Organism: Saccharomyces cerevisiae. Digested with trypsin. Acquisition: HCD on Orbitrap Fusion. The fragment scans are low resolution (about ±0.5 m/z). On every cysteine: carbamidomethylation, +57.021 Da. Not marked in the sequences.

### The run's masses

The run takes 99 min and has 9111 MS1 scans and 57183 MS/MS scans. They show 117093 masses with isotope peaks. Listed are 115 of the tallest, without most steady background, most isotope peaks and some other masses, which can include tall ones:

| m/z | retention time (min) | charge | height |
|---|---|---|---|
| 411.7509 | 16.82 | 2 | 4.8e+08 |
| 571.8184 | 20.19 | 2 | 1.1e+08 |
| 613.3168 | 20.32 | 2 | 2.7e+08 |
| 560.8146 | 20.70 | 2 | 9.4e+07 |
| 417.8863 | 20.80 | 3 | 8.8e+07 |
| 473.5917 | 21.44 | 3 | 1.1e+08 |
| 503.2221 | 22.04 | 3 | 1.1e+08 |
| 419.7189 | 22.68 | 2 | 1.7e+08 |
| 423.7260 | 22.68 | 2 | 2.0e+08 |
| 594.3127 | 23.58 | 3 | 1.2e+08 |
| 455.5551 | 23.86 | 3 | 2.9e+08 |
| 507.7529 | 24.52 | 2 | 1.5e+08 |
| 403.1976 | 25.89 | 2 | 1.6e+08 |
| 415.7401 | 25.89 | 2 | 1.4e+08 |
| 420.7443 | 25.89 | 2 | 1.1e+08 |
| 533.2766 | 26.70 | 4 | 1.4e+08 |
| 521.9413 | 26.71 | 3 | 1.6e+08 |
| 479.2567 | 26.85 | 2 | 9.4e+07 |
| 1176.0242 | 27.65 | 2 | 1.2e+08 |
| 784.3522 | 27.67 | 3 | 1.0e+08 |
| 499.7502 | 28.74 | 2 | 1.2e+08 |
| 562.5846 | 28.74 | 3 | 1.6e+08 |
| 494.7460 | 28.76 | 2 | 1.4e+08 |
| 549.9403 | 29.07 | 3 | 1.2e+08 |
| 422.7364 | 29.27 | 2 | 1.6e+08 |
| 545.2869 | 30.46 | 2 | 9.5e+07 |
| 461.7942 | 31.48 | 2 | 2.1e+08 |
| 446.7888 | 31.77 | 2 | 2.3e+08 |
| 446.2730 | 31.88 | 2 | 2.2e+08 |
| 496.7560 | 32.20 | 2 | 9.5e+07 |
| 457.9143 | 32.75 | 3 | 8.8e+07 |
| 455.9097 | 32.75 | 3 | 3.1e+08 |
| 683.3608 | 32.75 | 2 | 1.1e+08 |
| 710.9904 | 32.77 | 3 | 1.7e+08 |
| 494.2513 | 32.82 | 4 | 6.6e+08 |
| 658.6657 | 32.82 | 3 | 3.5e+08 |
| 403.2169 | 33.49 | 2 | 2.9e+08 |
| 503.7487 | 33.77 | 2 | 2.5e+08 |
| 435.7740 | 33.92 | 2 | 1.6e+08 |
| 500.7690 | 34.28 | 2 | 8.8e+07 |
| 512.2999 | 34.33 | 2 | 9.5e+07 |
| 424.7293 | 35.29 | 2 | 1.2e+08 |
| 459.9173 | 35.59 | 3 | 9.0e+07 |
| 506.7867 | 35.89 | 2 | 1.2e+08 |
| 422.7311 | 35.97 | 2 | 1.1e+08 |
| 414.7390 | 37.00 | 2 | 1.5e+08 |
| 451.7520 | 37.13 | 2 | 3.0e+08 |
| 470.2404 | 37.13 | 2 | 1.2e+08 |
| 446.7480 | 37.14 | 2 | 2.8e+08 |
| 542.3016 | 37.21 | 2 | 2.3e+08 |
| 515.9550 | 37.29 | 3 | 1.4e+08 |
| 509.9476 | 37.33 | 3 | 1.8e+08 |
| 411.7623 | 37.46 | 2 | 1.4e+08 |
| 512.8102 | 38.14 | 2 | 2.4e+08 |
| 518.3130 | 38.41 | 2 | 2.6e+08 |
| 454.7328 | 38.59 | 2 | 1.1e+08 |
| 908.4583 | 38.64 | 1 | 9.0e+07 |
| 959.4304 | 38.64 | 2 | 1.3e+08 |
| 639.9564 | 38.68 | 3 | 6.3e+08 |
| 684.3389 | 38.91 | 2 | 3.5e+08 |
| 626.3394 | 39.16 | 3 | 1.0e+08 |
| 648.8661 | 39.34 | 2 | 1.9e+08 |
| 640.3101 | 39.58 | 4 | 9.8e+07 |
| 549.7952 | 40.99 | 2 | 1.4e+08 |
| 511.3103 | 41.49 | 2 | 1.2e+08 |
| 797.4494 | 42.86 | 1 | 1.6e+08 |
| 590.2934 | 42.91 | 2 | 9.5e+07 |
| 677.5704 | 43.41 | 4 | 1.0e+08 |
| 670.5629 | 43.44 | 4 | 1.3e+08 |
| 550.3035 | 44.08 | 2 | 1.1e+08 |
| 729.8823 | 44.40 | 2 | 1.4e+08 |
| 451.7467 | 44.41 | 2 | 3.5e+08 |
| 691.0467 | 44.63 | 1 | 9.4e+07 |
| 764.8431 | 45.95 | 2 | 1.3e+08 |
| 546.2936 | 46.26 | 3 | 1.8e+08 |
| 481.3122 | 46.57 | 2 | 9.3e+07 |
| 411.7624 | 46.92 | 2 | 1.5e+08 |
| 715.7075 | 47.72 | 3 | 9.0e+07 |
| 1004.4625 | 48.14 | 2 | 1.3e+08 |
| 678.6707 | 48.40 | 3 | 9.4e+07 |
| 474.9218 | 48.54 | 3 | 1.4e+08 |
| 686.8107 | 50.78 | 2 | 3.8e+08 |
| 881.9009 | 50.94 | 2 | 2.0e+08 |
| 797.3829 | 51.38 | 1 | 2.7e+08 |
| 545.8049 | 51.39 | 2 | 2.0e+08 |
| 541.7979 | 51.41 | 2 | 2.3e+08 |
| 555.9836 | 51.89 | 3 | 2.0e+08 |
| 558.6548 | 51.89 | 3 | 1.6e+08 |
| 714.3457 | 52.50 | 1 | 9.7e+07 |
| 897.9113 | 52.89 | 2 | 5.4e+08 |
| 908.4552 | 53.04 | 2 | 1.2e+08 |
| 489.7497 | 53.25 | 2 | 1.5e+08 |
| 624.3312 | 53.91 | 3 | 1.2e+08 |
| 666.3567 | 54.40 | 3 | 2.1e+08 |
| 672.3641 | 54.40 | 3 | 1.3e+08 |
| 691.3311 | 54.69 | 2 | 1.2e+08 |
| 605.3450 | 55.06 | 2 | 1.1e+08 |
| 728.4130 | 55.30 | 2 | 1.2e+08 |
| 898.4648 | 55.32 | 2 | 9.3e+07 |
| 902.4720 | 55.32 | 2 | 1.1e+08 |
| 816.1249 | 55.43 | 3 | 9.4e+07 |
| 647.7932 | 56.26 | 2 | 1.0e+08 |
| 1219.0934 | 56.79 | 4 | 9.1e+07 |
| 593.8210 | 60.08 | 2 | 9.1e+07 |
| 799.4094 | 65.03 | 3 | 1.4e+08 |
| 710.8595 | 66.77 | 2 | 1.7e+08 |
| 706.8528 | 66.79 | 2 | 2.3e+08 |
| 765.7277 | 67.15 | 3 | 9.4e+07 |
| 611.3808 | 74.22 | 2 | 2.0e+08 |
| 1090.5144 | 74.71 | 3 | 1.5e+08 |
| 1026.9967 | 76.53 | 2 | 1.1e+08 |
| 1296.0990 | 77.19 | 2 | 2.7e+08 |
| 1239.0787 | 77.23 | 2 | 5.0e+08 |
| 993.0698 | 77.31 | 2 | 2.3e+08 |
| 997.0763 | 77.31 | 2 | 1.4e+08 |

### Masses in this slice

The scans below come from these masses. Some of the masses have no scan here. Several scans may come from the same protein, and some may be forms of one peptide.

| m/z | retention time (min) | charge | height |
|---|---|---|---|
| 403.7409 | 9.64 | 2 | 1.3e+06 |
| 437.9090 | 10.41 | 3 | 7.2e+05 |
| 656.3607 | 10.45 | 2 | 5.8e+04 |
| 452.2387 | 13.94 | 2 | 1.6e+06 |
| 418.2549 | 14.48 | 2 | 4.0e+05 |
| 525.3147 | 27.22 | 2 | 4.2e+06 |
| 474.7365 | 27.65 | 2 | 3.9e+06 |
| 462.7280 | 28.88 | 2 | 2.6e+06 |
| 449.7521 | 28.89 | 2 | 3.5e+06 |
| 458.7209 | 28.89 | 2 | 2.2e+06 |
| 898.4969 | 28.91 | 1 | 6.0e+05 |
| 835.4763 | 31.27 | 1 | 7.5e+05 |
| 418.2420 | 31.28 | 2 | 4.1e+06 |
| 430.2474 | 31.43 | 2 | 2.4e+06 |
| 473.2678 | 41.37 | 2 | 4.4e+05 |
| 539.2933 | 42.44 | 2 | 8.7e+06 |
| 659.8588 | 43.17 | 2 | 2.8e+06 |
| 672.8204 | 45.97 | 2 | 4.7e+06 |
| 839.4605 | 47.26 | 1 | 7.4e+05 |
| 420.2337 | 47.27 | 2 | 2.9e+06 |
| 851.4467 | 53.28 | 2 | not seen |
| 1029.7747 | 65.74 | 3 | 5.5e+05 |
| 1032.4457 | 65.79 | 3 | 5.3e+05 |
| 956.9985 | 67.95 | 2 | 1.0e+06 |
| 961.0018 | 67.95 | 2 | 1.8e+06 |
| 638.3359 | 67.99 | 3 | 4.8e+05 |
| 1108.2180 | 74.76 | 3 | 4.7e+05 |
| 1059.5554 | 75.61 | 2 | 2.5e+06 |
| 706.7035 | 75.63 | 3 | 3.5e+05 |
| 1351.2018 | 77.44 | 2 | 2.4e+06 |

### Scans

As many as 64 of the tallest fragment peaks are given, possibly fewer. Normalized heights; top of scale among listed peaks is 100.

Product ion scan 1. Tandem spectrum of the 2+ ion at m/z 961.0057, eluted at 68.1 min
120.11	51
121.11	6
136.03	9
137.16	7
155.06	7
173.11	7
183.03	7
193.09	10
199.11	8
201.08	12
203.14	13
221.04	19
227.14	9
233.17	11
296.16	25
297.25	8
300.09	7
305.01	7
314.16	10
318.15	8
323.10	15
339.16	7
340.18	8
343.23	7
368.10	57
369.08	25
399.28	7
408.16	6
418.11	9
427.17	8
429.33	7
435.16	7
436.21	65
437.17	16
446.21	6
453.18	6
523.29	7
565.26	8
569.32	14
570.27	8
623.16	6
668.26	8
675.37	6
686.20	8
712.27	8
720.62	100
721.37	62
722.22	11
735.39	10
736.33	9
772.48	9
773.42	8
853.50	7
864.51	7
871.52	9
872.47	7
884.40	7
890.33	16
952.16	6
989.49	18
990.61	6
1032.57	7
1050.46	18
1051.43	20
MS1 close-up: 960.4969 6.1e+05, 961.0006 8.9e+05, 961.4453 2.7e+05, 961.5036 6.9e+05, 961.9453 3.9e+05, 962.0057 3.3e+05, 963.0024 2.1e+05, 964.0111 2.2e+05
Ions assigned: y4 436.21; b3-H2O 296.16; y9 1050.46; y4 iso1 437.17; b2 201.08; y7 735.39; b3 314.16; b8 871.52; b7 772.48; b4 427.17; y5 565.26; b8-H2O 853.50; y8 864.51; y3 339.16; b2-H2O 183.03; y9-H2O 1032.57; a2 173.11; a4 399.28; y1 155.06
Best match: LSIIDETVWEGIEPPSK[Label:13C(6)15N(2)]
Est. probability: 99%

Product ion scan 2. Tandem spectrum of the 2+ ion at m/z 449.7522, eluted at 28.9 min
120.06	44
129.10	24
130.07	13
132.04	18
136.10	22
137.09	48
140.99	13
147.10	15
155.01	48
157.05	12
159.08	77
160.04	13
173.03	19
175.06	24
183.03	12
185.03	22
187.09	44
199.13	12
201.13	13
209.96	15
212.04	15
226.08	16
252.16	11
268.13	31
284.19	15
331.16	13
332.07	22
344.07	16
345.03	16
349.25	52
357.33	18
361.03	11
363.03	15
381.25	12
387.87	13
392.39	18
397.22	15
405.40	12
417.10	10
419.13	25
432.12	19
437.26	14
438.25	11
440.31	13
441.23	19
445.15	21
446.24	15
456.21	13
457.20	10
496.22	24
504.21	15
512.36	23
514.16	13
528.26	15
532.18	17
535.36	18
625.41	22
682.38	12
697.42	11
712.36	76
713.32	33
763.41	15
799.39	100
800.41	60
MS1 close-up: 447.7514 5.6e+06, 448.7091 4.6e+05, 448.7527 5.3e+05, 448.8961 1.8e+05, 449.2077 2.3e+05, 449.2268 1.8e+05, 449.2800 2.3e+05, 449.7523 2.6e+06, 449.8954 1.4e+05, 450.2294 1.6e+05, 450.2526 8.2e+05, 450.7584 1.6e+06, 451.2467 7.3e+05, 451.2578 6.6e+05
Ions assigned: y7 799.39; a2 159.08; y6 712.36; y7 iso1 800.41; y1 155.01; y1-H2O 137.09; b2 187.09; y6 iso1 713.32; y2 268.13; y4 496.22; y5 625.41; y3 381.25
Best match: VSSEDIIK[Label:13C(6)15N(2)]
Est. probability: 99%

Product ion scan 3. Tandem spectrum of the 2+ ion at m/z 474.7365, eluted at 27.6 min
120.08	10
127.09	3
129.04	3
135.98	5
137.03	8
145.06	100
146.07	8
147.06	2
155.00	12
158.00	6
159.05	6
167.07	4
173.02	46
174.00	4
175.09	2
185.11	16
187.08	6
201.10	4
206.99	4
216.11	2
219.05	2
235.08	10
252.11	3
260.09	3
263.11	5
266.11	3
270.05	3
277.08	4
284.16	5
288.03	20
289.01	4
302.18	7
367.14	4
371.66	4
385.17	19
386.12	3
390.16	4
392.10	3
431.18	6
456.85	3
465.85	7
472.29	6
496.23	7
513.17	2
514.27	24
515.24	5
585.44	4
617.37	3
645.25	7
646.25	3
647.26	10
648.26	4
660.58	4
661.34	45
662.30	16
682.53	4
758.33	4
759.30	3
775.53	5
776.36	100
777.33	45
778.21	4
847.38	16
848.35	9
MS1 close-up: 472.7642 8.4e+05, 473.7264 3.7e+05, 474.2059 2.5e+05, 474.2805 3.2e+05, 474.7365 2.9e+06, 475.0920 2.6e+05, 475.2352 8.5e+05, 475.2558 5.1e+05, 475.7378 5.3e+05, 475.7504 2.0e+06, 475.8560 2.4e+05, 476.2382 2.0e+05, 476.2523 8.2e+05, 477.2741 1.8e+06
Ions assigned: a2 145.06; y6 776.36; b2 173.02; y5 661.34; y6 iso1 777.33; y4 514.27; b3 288.03; y3 385.17; y7 847.38; y5 iso1 662.30; y1 185.11; b2-H2O 155.00; b6-H2O 647.26; imm(F) 120.08; y7 iso1 848.35; y4-H2O 496.23; y2 284.16; y4 iso1 515.24; y6-H2O 758.33; b6-H2O iso1 648.26; y1-H2O 167.07; y2-H2O 266.11; a3 260.09; b3-H2O 270.05; y3 iso1 386.12
Best match: TADFETVR[Label:13C(6)15N(4)]
Est. probability: 99%

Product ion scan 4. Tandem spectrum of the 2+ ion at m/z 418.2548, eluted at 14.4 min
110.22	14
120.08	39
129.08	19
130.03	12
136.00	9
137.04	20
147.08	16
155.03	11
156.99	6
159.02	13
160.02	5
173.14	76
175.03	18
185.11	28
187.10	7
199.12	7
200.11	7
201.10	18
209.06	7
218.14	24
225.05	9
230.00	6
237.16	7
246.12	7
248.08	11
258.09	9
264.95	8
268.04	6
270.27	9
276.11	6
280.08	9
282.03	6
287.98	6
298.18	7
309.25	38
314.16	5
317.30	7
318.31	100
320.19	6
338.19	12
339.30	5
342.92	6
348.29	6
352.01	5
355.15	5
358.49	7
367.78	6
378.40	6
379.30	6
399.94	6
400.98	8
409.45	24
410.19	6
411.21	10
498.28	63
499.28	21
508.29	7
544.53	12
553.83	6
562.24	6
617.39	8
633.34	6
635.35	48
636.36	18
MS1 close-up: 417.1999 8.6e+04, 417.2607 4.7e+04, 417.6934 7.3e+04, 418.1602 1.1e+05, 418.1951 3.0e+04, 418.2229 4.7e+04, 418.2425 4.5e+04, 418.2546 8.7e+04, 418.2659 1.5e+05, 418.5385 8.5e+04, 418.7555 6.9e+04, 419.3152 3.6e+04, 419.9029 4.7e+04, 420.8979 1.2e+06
Ions assigned: y5^2 318.31; a2 173.14; y4 498.28; y5 635.35; y1 185.11; precursor-H2O^2 409.45; y4 iso1 499.28; y5 iso1 636.36; b2 201.10; b3 338.19; y3 411.21; y2-H2O 280.08; y5-H2O 617.39; y2 298.18; b3-H2O 320.19; b6-H2O 633.34
Best match: TVHSILR[Label:13C(6)15N(4)]
Est. probability: 99%

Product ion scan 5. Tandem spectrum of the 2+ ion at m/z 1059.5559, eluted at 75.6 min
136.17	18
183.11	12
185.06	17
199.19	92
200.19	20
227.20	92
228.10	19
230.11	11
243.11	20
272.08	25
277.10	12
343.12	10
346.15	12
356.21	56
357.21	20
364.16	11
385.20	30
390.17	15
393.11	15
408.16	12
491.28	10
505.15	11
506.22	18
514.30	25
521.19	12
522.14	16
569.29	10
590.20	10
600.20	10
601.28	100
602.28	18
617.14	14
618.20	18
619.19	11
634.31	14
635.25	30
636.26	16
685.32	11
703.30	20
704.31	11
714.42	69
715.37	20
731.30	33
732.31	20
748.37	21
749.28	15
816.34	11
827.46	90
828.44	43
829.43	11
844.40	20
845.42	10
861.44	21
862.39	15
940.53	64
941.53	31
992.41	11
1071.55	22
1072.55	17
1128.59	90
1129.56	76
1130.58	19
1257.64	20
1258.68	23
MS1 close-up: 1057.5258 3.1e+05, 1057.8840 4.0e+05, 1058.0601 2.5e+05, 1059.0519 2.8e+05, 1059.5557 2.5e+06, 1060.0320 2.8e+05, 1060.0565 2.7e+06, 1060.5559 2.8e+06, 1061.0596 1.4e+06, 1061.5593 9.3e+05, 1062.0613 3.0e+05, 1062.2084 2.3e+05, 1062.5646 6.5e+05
Ions assigned: y5 601.28; a2 199.19; b2 227.20; y7 827.46; y10 1128.59; y10 iso1 1129.56; y6 714.42; y8 940.53; b3 356.21; y7 iso1 828.44; b6-NH3 731.30; y8 iso1 941.53; y3 385.20; y2 272.08; y4 514.30; y9 1071.55; b7 861.44; b6 748.37; y6 iso1 715.37; y11 1257.64; b7-NH3 844.40; b3 iso1 357.21; b6-NH3 iso1 732.31; y5 iso1 602.28; imm(Y) 136.17; y1 185.06; y9 iso1 1072.55; b5 634.31; a4 491.28; b7-NH3 iso1 845.42
Best match: LLEYDNIEGMILLSELSR[Label:13C(6)15N(4)]
Est. probability: 99%

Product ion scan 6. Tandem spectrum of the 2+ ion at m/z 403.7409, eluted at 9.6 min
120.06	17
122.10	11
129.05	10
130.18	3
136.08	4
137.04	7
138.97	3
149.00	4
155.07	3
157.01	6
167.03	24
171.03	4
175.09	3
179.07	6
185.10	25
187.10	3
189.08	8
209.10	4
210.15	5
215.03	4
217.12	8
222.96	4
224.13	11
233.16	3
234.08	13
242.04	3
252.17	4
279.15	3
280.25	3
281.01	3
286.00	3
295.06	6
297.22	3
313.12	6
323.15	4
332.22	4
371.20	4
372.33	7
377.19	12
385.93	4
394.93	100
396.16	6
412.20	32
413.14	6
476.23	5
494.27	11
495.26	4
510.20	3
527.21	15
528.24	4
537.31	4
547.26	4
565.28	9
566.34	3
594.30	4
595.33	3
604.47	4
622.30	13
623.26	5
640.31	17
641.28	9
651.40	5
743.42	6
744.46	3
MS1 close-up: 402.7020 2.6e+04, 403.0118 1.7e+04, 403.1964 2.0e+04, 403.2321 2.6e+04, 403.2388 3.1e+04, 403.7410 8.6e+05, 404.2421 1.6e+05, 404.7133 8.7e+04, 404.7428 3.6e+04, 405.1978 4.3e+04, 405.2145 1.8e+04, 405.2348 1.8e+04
Ions assigned: precursor-H2O^2 394.93; y4 412.20; y1 185.10; y1-H2O 167.03; y6 640.31; y5 527.21; b6 622.30; b3-H2O 377.19; b4 494.27; y2-H2O 224.13; y6 iso1 641.28; b5 565.28; y3 313.12; y4 iso1 413.14; b4-H2O 476.23; y5 iso1 528.24; b5-H2O 547.26; a5 537.31; a2 252.17; b4 iso1 495.26; b5 iso1 566.34; y5-NH3 510.20; a1 138.97; y2 242.04
Best match: R[Label:13C(6)15N(4)]LDVAGR[Label:13C(6)15N(4)]
Est. probability: 99%

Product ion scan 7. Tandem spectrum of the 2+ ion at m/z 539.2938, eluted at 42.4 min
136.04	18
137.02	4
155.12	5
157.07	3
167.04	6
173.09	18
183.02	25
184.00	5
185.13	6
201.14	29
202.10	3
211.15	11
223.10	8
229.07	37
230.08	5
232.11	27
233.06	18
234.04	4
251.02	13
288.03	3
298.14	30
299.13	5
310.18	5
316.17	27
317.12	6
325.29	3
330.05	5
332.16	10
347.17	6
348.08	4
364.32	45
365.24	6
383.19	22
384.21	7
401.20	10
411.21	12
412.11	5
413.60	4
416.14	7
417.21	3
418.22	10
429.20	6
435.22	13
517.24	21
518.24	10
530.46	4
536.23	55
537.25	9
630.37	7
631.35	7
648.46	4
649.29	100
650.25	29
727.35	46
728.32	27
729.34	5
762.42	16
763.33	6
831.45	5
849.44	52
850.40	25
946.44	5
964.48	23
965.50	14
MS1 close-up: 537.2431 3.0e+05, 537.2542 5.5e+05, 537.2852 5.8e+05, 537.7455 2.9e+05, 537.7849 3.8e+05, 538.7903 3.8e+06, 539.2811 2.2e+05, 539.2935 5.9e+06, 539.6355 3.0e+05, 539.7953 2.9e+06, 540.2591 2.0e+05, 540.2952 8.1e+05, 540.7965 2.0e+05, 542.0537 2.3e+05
Ions assigned: y5 649.29; y4 536.23; y7 849.44; b2 229.07; b3-H2O 298.14; y5 iso1 650.25; a2 201.14; b3 316.17; y7 iso1 850.40; y8 964.48; imm(Y) 136.04; y6 762.42; y8 iso1 965.50; y3 435.22; b4-H2O 411.21; b2-H2O 211.15; y3-NH3 418.22; a4 401.20; y4 iso1 537.25; b4 429.20; y1-H2O 167.04; y1 185.13; y6 iso1 763.33; y7-H2O 831.45; y8-H2O 946.44; precursor-H2O^2 530.46; y5^2 325.29
Best match: LDSIITSYR[Label:13C(6)15N(4)]
Est. probability: 99%

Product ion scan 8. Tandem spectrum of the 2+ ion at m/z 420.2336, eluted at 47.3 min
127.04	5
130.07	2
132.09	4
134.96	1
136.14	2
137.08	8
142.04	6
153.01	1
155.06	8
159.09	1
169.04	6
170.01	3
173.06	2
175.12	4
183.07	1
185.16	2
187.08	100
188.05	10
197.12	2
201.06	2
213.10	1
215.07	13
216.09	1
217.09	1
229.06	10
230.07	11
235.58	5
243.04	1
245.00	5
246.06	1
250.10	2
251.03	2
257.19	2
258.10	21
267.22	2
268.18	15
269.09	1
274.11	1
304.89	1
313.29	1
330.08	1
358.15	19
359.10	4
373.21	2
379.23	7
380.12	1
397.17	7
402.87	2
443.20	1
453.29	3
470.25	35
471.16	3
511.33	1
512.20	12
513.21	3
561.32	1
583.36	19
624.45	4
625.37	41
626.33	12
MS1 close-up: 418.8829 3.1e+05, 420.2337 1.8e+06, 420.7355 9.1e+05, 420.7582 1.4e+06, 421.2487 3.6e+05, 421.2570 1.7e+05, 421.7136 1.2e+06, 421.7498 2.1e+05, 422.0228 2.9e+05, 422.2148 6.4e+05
Ions assigned: a2 187.08; y5 625.37; y2 268.18; b2 215.07; y4 512.20; y5 iso1 626.33; y1 155.06; y1-H2O 137.08; y3-H2O 379.23; y3 397.17; y4 iso1 513.21; y2-H2O 250.10; y3-H2O iso1 380.12
Best match: DVLDELK[Label:13C(6)15N(2)]
Est. probability: 99%

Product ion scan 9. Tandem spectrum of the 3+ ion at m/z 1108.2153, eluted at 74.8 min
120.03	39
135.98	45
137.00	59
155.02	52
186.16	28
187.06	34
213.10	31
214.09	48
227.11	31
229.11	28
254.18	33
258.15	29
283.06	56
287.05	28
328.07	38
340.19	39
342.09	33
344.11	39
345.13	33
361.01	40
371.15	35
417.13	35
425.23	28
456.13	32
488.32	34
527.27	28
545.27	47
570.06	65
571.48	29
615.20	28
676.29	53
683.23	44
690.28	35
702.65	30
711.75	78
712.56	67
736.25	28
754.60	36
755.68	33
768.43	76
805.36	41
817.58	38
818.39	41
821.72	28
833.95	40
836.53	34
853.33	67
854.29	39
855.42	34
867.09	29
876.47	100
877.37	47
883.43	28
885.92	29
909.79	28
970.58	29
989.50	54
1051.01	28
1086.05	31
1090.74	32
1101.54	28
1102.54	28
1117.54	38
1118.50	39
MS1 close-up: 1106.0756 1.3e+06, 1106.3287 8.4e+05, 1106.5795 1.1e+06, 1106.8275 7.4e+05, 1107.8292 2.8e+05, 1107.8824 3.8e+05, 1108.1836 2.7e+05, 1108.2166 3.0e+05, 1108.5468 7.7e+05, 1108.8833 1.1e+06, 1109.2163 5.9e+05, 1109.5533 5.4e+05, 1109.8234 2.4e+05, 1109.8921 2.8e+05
Ions assigned: y8 876.47; b11^2 711.75; b12^2 768.43; b6 853.33; a2 283.06; y9 989.50; y6 676.29; y1 155.02; y5 545.27; y8 iso1 877.37; imm(Y) 135.98; y7 805.36; imm(F) 120.03; b6 iso1 854.29; y10 1117.54; b5 690.28; y3 417.13; y4 488.32; y2 254.18; y16-NH3^2 or y16-H2O^2 885.92; y5-H2O 527.27; b14^2 883.43
Best match: FYENK[Label:13C(6)15N(2)]YPEIDDIVMVNVQQIAEMGAYVK[Label:13C(6)15N(2)]
Est. probability: 99%

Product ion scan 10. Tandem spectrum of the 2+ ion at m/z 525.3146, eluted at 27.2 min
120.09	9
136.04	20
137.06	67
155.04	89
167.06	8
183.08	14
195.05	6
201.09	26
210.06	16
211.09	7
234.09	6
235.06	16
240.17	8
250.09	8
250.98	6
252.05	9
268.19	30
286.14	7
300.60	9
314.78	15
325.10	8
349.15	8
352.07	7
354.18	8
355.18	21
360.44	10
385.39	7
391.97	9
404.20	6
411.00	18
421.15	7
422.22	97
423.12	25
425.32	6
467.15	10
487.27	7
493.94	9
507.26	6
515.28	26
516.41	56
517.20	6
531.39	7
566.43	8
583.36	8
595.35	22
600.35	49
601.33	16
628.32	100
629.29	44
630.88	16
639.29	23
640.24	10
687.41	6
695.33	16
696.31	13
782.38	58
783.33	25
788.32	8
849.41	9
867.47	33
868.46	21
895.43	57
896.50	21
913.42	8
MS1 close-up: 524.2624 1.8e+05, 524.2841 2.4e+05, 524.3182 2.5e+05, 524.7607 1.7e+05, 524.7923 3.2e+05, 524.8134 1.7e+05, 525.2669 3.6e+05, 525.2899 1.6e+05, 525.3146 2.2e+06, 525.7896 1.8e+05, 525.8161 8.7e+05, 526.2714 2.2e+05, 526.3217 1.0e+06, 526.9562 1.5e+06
Ions assigned: b5 628.32; y4 422.22; y1 155.04; y1-H2O 137.06; b7 782.38; b8 895.43; precursor-H2O^2 516.41; b5 iso1 629.29; y2 268.19; b4 515.28; b7 iso1 783.33; y4 iso1 423.12; b8 iso1 896.50; imm(Y) 136.04; b5^2 314.78; y3 325.10; a4 487.27; b3 352.07; y4-H2O 404.20
Best match: R[Label:13C(6)15N(4)]GQYIPGLK[Label:13C(6)15N(2)]
Est. probability: 99%

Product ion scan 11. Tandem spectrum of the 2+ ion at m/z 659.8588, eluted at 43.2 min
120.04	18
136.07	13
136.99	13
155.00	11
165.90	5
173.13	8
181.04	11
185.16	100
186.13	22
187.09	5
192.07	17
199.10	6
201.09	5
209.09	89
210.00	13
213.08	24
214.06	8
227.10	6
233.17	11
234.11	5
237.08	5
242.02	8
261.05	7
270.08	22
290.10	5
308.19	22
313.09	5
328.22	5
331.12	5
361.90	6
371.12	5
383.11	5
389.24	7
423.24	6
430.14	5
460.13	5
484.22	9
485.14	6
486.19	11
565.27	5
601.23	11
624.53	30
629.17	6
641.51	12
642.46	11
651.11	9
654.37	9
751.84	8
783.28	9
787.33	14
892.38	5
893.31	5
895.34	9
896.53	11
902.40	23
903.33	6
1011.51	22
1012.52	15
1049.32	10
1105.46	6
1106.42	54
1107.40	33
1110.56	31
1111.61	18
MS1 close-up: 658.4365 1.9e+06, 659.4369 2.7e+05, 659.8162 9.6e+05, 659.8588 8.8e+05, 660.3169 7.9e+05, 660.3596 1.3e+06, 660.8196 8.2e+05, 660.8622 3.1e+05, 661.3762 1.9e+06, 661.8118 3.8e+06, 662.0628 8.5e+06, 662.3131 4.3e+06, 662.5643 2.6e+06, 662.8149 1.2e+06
Ions assigned: b2 209.09; y10 1110.56; y11^2 624.53; y2 270.08; b3 308.19; y9 1011.51; y10 iso1 1111.61; b2-NH3 192.07; y9 iso1 1012.52; y8 896.53; a2 181.04; y1 155.00; precursor-H2O^2 651.11; y7 783.28; y6 654.37; y4 484.22; b4 423.24; b3-H2O 290.10
Best match: AHVDLEGLTLDK[Label:13C(6)15N(2)]
Est. probability: 99%

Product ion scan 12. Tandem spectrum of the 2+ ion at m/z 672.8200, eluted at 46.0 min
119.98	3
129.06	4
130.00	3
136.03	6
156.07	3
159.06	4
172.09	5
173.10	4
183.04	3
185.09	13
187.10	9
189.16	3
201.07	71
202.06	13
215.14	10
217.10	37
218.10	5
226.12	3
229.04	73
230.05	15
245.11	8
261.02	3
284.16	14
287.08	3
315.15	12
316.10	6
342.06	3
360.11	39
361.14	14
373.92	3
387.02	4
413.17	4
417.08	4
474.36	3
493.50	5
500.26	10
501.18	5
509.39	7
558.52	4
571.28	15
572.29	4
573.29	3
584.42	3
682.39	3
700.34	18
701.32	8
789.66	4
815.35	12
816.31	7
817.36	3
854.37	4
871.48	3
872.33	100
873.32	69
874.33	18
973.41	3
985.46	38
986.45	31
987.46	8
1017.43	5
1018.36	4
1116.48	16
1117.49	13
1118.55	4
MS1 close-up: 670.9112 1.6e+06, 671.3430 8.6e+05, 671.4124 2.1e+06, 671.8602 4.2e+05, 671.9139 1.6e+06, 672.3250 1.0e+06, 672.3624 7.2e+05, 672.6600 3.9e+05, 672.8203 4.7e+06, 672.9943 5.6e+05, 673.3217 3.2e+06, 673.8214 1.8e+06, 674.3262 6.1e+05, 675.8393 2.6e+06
Ions assigned: y8 872.33; b2 229.04; a2 201.07; y8 iso1 873.32; b3 360.11; y9 985.46; y6 700.34; y10 1116.48; y5 571.28; y2 284.16; y10 iso1 1117.49; y1 185.09; y7 815.35; y4 500.26; y6 iso1 701.32; y7 iso1 816.31; y5 iso1 572.29; y8-H2O 854.37; y3 413.17; y6-H2O 682.39; b3-H2O 342.06
Best match: DIMIGDEASEVR[Label:13C(6)15N(4)]
Est. probability: 99%

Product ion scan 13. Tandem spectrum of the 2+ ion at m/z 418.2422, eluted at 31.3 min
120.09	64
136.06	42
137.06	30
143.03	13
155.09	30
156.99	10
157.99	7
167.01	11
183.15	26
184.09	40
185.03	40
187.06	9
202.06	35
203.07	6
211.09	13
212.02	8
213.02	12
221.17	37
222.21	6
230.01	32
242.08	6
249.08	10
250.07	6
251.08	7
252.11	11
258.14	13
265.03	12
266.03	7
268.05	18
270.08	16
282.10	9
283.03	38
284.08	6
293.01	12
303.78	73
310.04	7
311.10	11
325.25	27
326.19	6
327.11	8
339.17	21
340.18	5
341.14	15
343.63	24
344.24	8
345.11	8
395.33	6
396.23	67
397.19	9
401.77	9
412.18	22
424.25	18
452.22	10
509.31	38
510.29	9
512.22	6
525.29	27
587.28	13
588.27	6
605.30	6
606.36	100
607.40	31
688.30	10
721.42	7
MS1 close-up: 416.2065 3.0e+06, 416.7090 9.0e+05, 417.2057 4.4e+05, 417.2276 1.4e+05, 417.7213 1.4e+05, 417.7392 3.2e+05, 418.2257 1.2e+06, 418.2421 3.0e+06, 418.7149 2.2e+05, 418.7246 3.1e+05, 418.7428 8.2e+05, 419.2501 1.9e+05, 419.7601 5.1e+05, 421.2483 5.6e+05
Ions assigned: y6 606.36; y6^2 303.78; y4 396.23; y5 509.31; a2 202.06; b2 230.01; y6 iso1 607.40; y1 155.09; y3 325.25; a4 412.18; y2 268.05; b2-NH3 213.02; y4 iso1 397.19; y5 iso1 510.29; b3 327.11; b3-NH3 310.04; y2-NH3 251.08; y7 721.42
Best match: NDPIAGLK[Label:13C(6)15N(2)]
Est. probability: 99%

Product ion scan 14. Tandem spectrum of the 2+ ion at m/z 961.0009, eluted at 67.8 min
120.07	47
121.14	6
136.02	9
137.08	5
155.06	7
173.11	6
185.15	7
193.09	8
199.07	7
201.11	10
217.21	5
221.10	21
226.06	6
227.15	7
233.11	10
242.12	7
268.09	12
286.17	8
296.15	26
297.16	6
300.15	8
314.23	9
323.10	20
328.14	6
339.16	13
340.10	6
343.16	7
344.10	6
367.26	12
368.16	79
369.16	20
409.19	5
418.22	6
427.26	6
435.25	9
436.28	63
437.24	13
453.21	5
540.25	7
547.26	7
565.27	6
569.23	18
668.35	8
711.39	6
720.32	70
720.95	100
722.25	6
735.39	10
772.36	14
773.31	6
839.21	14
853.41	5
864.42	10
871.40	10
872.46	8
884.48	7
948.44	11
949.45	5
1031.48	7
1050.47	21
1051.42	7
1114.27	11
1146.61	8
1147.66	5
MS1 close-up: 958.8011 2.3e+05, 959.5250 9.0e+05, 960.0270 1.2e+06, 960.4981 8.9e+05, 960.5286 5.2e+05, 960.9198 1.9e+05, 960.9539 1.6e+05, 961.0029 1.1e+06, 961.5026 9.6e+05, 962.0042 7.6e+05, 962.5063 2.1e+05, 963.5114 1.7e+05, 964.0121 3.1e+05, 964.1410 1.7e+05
The same precursor as scan 1 and at about the same time. The peaks in common include scan 1's b8, y1, y3, y4, y5, y7, y8 and y9.
Ions assigned: y4 436.28; b3-H2O 296.15; y9 1050.47; b7 772.36; y3 339.16; y4 iso1 437.24; y7 735.39; b8 871.40; y8 864.42; b2 201.11; b3 314.23; a3 286.17; y9 iso1 1051.42; y5-H2O 547.26; y2 242.12; y1 155.06; a2 173.11; b4 427.26; y5 565.27; y4-H2O 418.22; b7 iso1 773.31; b4-H2O 409.19; b8-H2O 853.41
Best match: LSIIDETVWEGIEPPSK[Label:13C(6)15N(2)]
Est. probability: 90%

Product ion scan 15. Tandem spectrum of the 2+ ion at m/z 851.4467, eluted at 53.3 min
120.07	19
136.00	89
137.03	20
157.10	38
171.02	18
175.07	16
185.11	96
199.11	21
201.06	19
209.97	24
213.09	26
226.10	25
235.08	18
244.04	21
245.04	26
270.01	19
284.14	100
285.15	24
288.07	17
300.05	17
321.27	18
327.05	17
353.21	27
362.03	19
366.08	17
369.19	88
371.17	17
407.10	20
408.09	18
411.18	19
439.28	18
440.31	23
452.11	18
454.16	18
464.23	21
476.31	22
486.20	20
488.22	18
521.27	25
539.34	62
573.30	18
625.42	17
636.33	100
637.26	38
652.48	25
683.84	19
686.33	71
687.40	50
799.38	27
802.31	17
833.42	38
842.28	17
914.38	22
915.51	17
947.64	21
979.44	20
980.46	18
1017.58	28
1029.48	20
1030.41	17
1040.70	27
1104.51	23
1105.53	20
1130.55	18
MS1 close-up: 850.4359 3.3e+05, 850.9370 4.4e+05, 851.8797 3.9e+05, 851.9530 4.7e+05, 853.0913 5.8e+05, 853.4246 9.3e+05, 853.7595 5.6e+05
Ions assigned: y6 636.33; b3 284.14; y1 or b2 185.11; imm(Y) 136.00; y3 369.19; y5 539.34; a2 157.10; y6 iso1 637.26; y9 1017.58; y7 799.38; y5-H2O 521.27; y10 1104.51; y4-H2O 464.23; y10 iso1 1105.53; precursor-H2O^2 842.28
Best match: AIVLSGGSSMYPGLPSR[Label:13C(6)15N(4)]
Est. probability: 98%

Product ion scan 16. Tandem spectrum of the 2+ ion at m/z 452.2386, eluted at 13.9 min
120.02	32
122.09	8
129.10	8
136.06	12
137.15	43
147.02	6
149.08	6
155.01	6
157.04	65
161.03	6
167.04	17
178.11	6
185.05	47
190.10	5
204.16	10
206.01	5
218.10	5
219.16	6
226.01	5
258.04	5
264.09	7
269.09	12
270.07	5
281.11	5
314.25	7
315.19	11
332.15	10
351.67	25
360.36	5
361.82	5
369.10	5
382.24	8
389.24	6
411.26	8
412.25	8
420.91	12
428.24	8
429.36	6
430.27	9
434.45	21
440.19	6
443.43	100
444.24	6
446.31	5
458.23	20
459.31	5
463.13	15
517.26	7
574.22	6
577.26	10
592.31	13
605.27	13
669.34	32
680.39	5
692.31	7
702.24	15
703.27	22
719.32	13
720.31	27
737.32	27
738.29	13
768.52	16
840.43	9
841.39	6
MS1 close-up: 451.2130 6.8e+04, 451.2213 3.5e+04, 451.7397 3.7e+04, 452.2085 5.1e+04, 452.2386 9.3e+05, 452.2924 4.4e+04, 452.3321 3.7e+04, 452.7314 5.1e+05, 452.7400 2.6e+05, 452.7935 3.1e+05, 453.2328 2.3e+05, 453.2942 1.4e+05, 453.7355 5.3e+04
Ions assigned: precursor-H2O^2 443.43; y1 185.05; imm(F) 120.02; y6 737.32; y6-NH3 720.31; b4 458.23; y1-H2O 167.04; b6-NH3 702.24; y6 iso1 738.29; b5 605.27; b6 719.32; imm(Y) 136.06; a5 577.26; y3-H2O 428.24; y4 517.26; b4-H2O 440.19; y2-H2O 281.11; b2-H2O 206.01; y5 680.39; b4 iso1 459.31; y3 446.31
Best match: R[Label:13C(6)15N(4)]GYAFNR[Label:13C(6)15N(4)]
Est. probability: 99%

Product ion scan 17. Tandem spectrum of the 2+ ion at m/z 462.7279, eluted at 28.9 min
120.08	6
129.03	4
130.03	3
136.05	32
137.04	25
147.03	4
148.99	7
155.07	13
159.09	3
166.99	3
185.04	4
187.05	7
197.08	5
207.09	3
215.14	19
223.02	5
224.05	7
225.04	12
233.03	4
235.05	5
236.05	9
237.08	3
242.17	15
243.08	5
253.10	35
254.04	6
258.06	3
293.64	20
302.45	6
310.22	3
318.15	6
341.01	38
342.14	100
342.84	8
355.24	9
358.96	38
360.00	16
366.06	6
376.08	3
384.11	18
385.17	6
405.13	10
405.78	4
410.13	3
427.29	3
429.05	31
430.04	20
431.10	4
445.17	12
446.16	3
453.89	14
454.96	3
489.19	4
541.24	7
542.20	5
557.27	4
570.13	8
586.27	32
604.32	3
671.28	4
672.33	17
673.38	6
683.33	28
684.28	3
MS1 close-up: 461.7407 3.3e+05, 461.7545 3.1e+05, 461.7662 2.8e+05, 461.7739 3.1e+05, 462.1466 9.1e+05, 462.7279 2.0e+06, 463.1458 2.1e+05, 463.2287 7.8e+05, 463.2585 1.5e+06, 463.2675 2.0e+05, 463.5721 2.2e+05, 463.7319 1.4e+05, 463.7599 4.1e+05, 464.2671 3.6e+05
Ions assigned: b5^2 342.14; b2 253.10; b5 683.33; b3 384.11; y5 672.33; y2 242.17; precursor-H2O^2 453.89; y1 155.07; a2 225.04; y6^2 405.13; b2-NH3 236.05; y3 355.24; b4 570.13; y4 541.24; y5 iso1 673.38; b3 iso1 385.17; b3-H2O 366.06; b2-H2O 235.05; b5 iso1 684.28; imm(W) 159.09
Best match: DHMWLSK[Label:13C(6)15N(2)]
Est. probability: 99%

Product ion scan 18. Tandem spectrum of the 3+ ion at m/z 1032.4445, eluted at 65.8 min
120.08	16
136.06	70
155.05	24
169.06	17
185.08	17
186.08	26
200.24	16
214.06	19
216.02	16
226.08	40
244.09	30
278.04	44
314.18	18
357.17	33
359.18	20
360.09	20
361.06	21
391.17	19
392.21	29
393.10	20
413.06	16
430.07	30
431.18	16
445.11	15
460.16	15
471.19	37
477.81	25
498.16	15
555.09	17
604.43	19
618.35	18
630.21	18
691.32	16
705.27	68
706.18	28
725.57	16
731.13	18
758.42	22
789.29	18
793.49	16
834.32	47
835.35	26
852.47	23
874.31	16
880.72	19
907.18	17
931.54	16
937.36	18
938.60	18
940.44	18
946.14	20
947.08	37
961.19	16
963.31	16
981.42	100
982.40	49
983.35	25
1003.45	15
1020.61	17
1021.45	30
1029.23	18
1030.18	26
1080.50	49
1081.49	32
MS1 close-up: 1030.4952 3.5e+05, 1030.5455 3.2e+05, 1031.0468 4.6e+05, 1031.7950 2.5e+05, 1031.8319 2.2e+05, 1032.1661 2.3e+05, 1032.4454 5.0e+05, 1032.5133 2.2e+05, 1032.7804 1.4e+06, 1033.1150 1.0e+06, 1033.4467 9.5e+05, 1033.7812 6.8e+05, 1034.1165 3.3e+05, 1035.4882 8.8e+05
Ions assigned: y8 981.42; imm(Y) 136.06; y6 705.27; y8 iso1 982.40; y9 1080.50; y7 834.32; y2 226.08; y4 471.19; y3 357.17; y9 iso1 1081.49; b2 244.09; b4 430.07; y6 iso1 706.18; y7 iso1 835.35; y1 155.05; b3 359.18; y5 618.35; a2 216.02; b4-NH3 413.06; imm(F) 120.08
Best match: NEDACSFTLYGDGASNQGQVFESFNMAK[Label:13C(6)15N(2)]
Est. probability: 99%

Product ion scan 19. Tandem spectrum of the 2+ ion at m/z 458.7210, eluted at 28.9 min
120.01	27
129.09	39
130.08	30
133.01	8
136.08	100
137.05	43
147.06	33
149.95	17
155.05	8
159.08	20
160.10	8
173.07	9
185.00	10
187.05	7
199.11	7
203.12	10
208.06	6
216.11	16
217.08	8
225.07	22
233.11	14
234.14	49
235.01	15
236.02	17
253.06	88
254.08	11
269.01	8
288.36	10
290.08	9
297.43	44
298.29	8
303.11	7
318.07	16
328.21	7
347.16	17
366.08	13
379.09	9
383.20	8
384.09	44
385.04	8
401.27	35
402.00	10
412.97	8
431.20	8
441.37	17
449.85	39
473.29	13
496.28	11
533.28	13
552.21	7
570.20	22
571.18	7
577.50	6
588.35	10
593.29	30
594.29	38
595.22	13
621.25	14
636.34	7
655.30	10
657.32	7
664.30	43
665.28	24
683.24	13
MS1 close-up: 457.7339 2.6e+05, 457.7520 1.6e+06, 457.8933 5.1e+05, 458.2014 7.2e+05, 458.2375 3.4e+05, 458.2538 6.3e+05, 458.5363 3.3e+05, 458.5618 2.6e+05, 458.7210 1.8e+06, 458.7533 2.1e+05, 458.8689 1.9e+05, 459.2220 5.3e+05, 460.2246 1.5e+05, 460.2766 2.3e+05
Relative to scan 17, this peptide measures about 8.01 Da lighter. Shared peaks include that scan's b2, b3, b4 and b5. Shifted by that mass: scan 17's y1 to 147.06, y2 to 234.14, y3 to 347.16, y4 to 533.28, y5 to 664.30.
Ions assigned: b2 253.06; y2 234.14; b3 384.09; y5 664.30; precursor-H2O^2 449.85; y1-H2O 129.09; y6^2 401.27; y1 147.06; b4 570.20; a2 225.07; imm(W) 159.08; y3 347.16; y2-H2O 216.11; b3-H2O 366.08; y4 533.28; b5 683.24; a5 655.30; b3 iso1 385.04; b4 iso1 571.18; b4-H2O 552.21
Best match: DHMWLSK
Est. probability: 99%

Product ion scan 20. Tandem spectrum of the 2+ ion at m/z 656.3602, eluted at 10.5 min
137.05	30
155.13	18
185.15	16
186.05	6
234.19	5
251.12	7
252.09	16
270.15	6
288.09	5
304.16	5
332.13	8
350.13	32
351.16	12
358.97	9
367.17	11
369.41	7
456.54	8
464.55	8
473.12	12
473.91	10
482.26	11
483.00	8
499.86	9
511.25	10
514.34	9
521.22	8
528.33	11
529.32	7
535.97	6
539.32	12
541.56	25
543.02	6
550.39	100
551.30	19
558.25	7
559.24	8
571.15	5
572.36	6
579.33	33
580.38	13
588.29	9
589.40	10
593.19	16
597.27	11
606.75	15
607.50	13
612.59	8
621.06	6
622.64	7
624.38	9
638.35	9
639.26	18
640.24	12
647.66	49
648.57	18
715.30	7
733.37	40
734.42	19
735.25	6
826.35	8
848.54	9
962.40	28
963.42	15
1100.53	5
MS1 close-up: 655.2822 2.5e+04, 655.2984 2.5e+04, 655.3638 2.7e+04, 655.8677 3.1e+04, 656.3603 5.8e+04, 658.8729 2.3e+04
Ions assigned: y9^2 550.39; precursor-H2O^2 647.66; y6 733.37; b5 579.33; b3 350.13; y1-H2O 137.05; y8 962.40; y6 iso1 734.42; y1 155.13; a2 185.15; y2-H2O 252.09; y10^2 606.75; y8 iso1 963.42; b5 iso1 580.38; y6^2 367.17; y7 848.54; b3-H2O 332.13; y6-H2O 715.30; y2 270.15
Best match: VLHNDPSR[Label:13C(6)15N(4)]LDK[Label:13C(6)15N(2)]
Est. probability: 99%

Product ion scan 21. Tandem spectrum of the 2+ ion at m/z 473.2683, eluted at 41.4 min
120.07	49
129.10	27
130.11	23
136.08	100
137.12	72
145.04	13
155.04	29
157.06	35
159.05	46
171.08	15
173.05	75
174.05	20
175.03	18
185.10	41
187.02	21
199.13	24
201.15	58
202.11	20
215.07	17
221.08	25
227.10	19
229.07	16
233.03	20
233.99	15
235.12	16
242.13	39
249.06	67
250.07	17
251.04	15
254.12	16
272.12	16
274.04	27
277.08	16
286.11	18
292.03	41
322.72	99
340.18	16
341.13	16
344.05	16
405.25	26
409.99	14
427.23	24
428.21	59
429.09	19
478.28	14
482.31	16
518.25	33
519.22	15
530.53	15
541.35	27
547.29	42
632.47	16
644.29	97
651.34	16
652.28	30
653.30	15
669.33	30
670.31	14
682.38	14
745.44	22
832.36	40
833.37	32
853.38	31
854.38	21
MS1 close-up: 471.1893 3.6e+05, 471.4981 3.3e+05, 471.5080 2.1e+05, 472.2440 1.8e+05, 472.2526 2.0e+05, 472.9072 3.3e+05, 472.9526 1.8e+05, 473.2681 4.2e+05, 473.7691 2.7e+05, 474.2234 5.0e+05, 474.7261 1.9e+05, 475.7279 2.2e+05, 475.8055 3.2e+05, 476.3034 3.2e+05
Ions assigned: imm(Y) 136.08; a2 249.06; y3 428.21; imm(W) 159.05; y6 832.36; y2 242.13; b4 518.25; y5 669.33; y5-NH3 652.28; y1 155.04; y4 541.35; b3 405.25; y3 iso1 429.09; y5-H2O 651.34; b2 277.08; b4 iso1 519.22; y5-NH3 iso1 653.30; y5 iso1 670.31
Best match: IYQIWSK[Label:13C(6)15N(2)]
Est. probability: 99%

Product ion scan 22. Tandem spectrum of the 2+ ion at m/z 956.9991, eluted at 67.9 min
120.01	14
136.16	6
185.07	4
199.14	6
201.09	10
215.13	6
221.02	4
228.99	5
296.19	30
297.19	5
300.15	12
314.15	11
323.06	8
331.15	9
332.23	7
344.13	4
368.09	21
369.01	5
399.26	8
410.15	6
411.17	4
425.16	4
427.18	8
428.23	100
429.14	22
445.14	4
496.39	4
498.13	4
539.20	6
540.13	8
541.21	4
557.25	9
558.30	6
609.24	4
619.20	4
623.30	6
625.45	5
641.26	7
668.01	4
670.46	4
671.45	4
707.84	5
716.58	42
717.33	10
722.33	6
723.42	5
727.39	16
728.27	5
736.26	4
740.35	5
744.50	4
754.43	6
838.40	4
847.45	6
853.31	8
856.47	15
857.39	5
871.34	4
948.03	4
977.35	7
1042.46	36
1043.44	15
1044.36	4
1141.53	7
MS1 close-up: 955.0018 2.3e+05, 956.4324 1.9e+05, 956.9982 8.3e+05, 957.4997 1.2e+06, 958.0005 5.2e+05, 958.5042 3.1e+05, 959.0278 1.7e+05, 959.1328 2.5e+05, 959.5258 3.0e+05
Compared with scan 14, the neutral mass is about 8.00 Da lighter. Recurring here: scan 14's b2, b3, b4 and b8. Shifted by that mass: scan 14's y3 to 331.15, y4 to 428.23, y5 to 557.25, y7 to 727.39, y8 to 856.47.
Ions assigned: y4 428.23; y9 1042.46; b3-H2O 296.19; y4 iso1 429.14; y7 727.39; y9 iso1 1043.44; y8 856.47; b3 314.15; b2 201.09; y5 557.25; y3 331.15; y5-NH3 540.13; a4 399.26; b4 427.18; y10 1141.53; y5-H2O 539.20; y4-H2O 410.15; b7-H2O 754.43; y8 iso1 857.39; y7 iso1 728.27; y8-H2O 838.40; b8 871.34; y6 670.46; precursor-H2O^2 948.03; y5-NH3 iso1 541.21
Best match: LSIIDETVWEGIEPPSK
Est. probability: 99%

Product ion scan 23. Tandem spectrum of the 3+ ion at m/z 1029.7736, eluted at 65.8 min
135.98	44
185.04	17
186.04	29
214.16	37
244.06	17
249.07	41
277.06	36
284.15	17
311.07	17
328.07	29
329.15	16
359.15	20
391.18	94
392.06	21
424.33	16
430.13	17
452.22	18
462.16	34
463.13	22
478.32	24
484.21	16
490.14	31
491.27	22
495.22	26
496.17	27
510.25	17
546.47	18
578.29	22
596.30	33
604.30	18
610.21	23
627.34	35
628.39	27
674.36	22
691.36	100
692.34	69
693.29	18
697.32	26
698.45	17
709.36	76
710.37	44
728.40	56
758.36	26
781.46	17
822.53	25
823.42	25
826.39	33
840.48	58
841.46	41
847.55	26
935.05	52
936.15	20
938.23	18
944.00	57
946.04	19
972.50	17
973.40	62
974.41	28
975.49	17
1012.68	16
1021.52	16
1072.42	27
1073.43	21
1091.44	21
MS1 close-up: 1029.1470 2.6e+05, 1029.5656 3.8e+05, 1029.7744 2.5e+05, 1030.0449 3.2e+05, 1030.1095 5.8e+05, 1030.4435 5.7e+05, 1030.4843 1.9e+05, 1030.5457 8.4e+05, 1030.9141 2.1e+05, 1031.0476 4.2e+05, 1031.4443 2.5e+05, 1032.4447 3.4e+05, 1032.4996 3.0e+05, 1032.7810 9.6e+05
Relative to scan 18, this peptide measures about 8.01 Da lighter. Shared peaks include that scan's b2, b3 and b4. Shifted by that mass: scan 18's y5 to 610.21, y6 to 697.32, y7 to 826.39, y8 to 973.40, y9 to 1072.42.
Ions assigned: y8 973.40; y18^2 944.00; imm(Y) 135.98; y7 826.39; y8 iso1 974.41; y9 1072.42; y6 697.32; y5 610.21; y9 iso1 1073.43; b3 359.15; b4 430.13; b2 244.06
Best match: NEDACSFTLYGDGASNQGQVFESFNMAK
Est. probability: 90%

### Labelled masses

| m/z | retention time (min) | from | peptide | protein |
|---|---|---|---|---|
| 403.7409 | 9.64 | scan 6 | R[Label:13C(6)15N(4)]LDVAGR[Label:13C(6)15N(4)] | ARP2 |
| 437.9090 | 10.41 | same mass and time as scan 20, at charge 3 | VLHNDPSR[Label:13C(6)15N(4)]LDK[Label:13C(6)15N(2)] | ARP2 |
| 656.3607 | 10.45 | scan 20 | VLHNDPSR[Label:13C(6)15N(4)]LDK[Label:13C(6)15N(2)] | ARP2 |
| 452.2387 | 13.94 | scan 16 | R[Label:13C(6)15N(4)]GYAFNR[Label:13C(6)15N(4)] | ARP2 |
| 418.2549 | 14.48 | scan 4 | TVHSILR[Label:13C(6)15N(4)] | SUI2 |
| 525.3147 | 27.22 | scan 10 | R[Label:13C(6)15N(4)]GQYIPGLK[Label:13C(6)15N(2)] | PDA1 |
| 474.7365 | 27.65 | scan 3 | TADFETVR[Label:13C(6)15N(4)] | ARP2 |
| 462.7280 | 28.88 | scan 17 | DHMWLSK[Label:13C(6)15N(2)] | ARP2 |
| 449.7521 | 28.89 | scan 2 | VSSEDIIK[Label:13C(6)15N(2)] | SUI2 |
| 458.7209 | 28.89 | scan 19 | DHMWLSK | ARP2 |
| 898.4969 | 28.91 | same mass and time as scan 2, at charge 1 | VSSEDIIK[Label:13C(6)15N(2)] | SUI2 |
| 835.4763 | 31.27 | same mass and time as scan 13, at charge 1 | NDPIAGLK[Label:13C(6)15N(2)] | PDA1 |
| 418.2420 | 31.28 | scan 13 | NDPIAGLK[Label:13C(6)15N(2)] | PDA1 |
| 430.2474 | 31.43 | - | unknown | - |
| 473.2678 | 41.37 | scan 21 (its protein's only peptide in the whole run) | IYQIWSK[Label:13C(6)15N(2)] | PAN3 (rests on one peptide) |
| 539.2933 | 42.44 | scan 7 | LDSIITSYR[Label:13C(6)15N(4)] | PDA1 |
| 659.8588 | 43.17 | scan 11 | AHVDLEGLTLDK[Label:13C(6)15N(2)] | ARG1 |
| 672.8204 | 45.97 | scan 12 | DIMIGDEASEVR[Label:13C(6)15N(4)] | ARP2 |
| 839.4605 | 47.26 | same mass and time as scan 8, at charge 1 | DVLDELK[Label:13C(6)15N(2)] | SUI2 |
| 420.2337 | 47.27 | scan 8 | DVLDELK[Label:13C(6)15N(2)] | SUI2 |
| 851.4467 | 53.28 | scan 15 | AIVLSGGSSMYPGLPSR[Label:13C(6)15N(4)] | ARP2 |
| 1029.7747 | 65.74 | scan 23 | NEDACSFTLYGDGASNQGQVFESFNMAK | PDA1 |
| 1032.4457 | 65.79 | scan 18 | NEDACSFTLYGDGASNQGQVFESFNMAK[Label:13C(6)15N(2)] | PDA1 |
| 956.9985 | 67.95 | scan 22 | LSIIDETVWEGIEPPSK | SUI2 |
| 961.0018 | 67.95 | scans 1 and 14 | LSIIDETVWEGIEPPSK[Label:13C(6)15N(2)] | SUI2 |
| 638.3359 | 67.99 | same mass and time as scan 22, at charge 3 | LSIIDETVWEGIEPPSK | SUI2 |
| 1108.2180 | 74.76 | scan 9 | FYENK[Label:13C(6)15N(2)]YPEIDDIVMVNVQQIAEMGAYVK[Label:13C(6)15N(2)] | SUI2 |
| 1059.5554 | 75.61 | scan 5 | LLEYDNIEGMILLSELSR[Label:13C(6)15N(4)] | SUI2 |
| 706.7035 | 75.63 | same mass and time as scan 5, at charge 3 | LLEYDNIEGMILLSELSR[Label:13C(6)15N(4)] | SUI2 |
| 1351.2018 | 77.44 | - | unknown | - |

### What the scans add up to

- Scans 1, 2, 4, 5, 8, 9, 14 and 22: 6 peptides of Eukaryotic translation initiation factor 2 subunit alpha (SUI2, P20459). These scans cover residues 8-53, 90-97, 107-113 and 147-170 of its 304 residues.
- Scans 3, 6, 12, 15, 16, 17, 19 and 20: 7 peptides of Actin-related protein 2 (ARP2, P32381). These scans cover residues 53-64, 180-186, 199-213, 299-315, 328-338 and 368-374 of its 391 residues.
- Scans 7, 10, 13, 18 and 23: 4 peptides of Pyruvate dehydrogenase E1 component subunit alpha, mitochondrial (PDA1, P16387). These scans cover residues 131-139, 205-232, 265-273 and 334-341 of its 420 residues.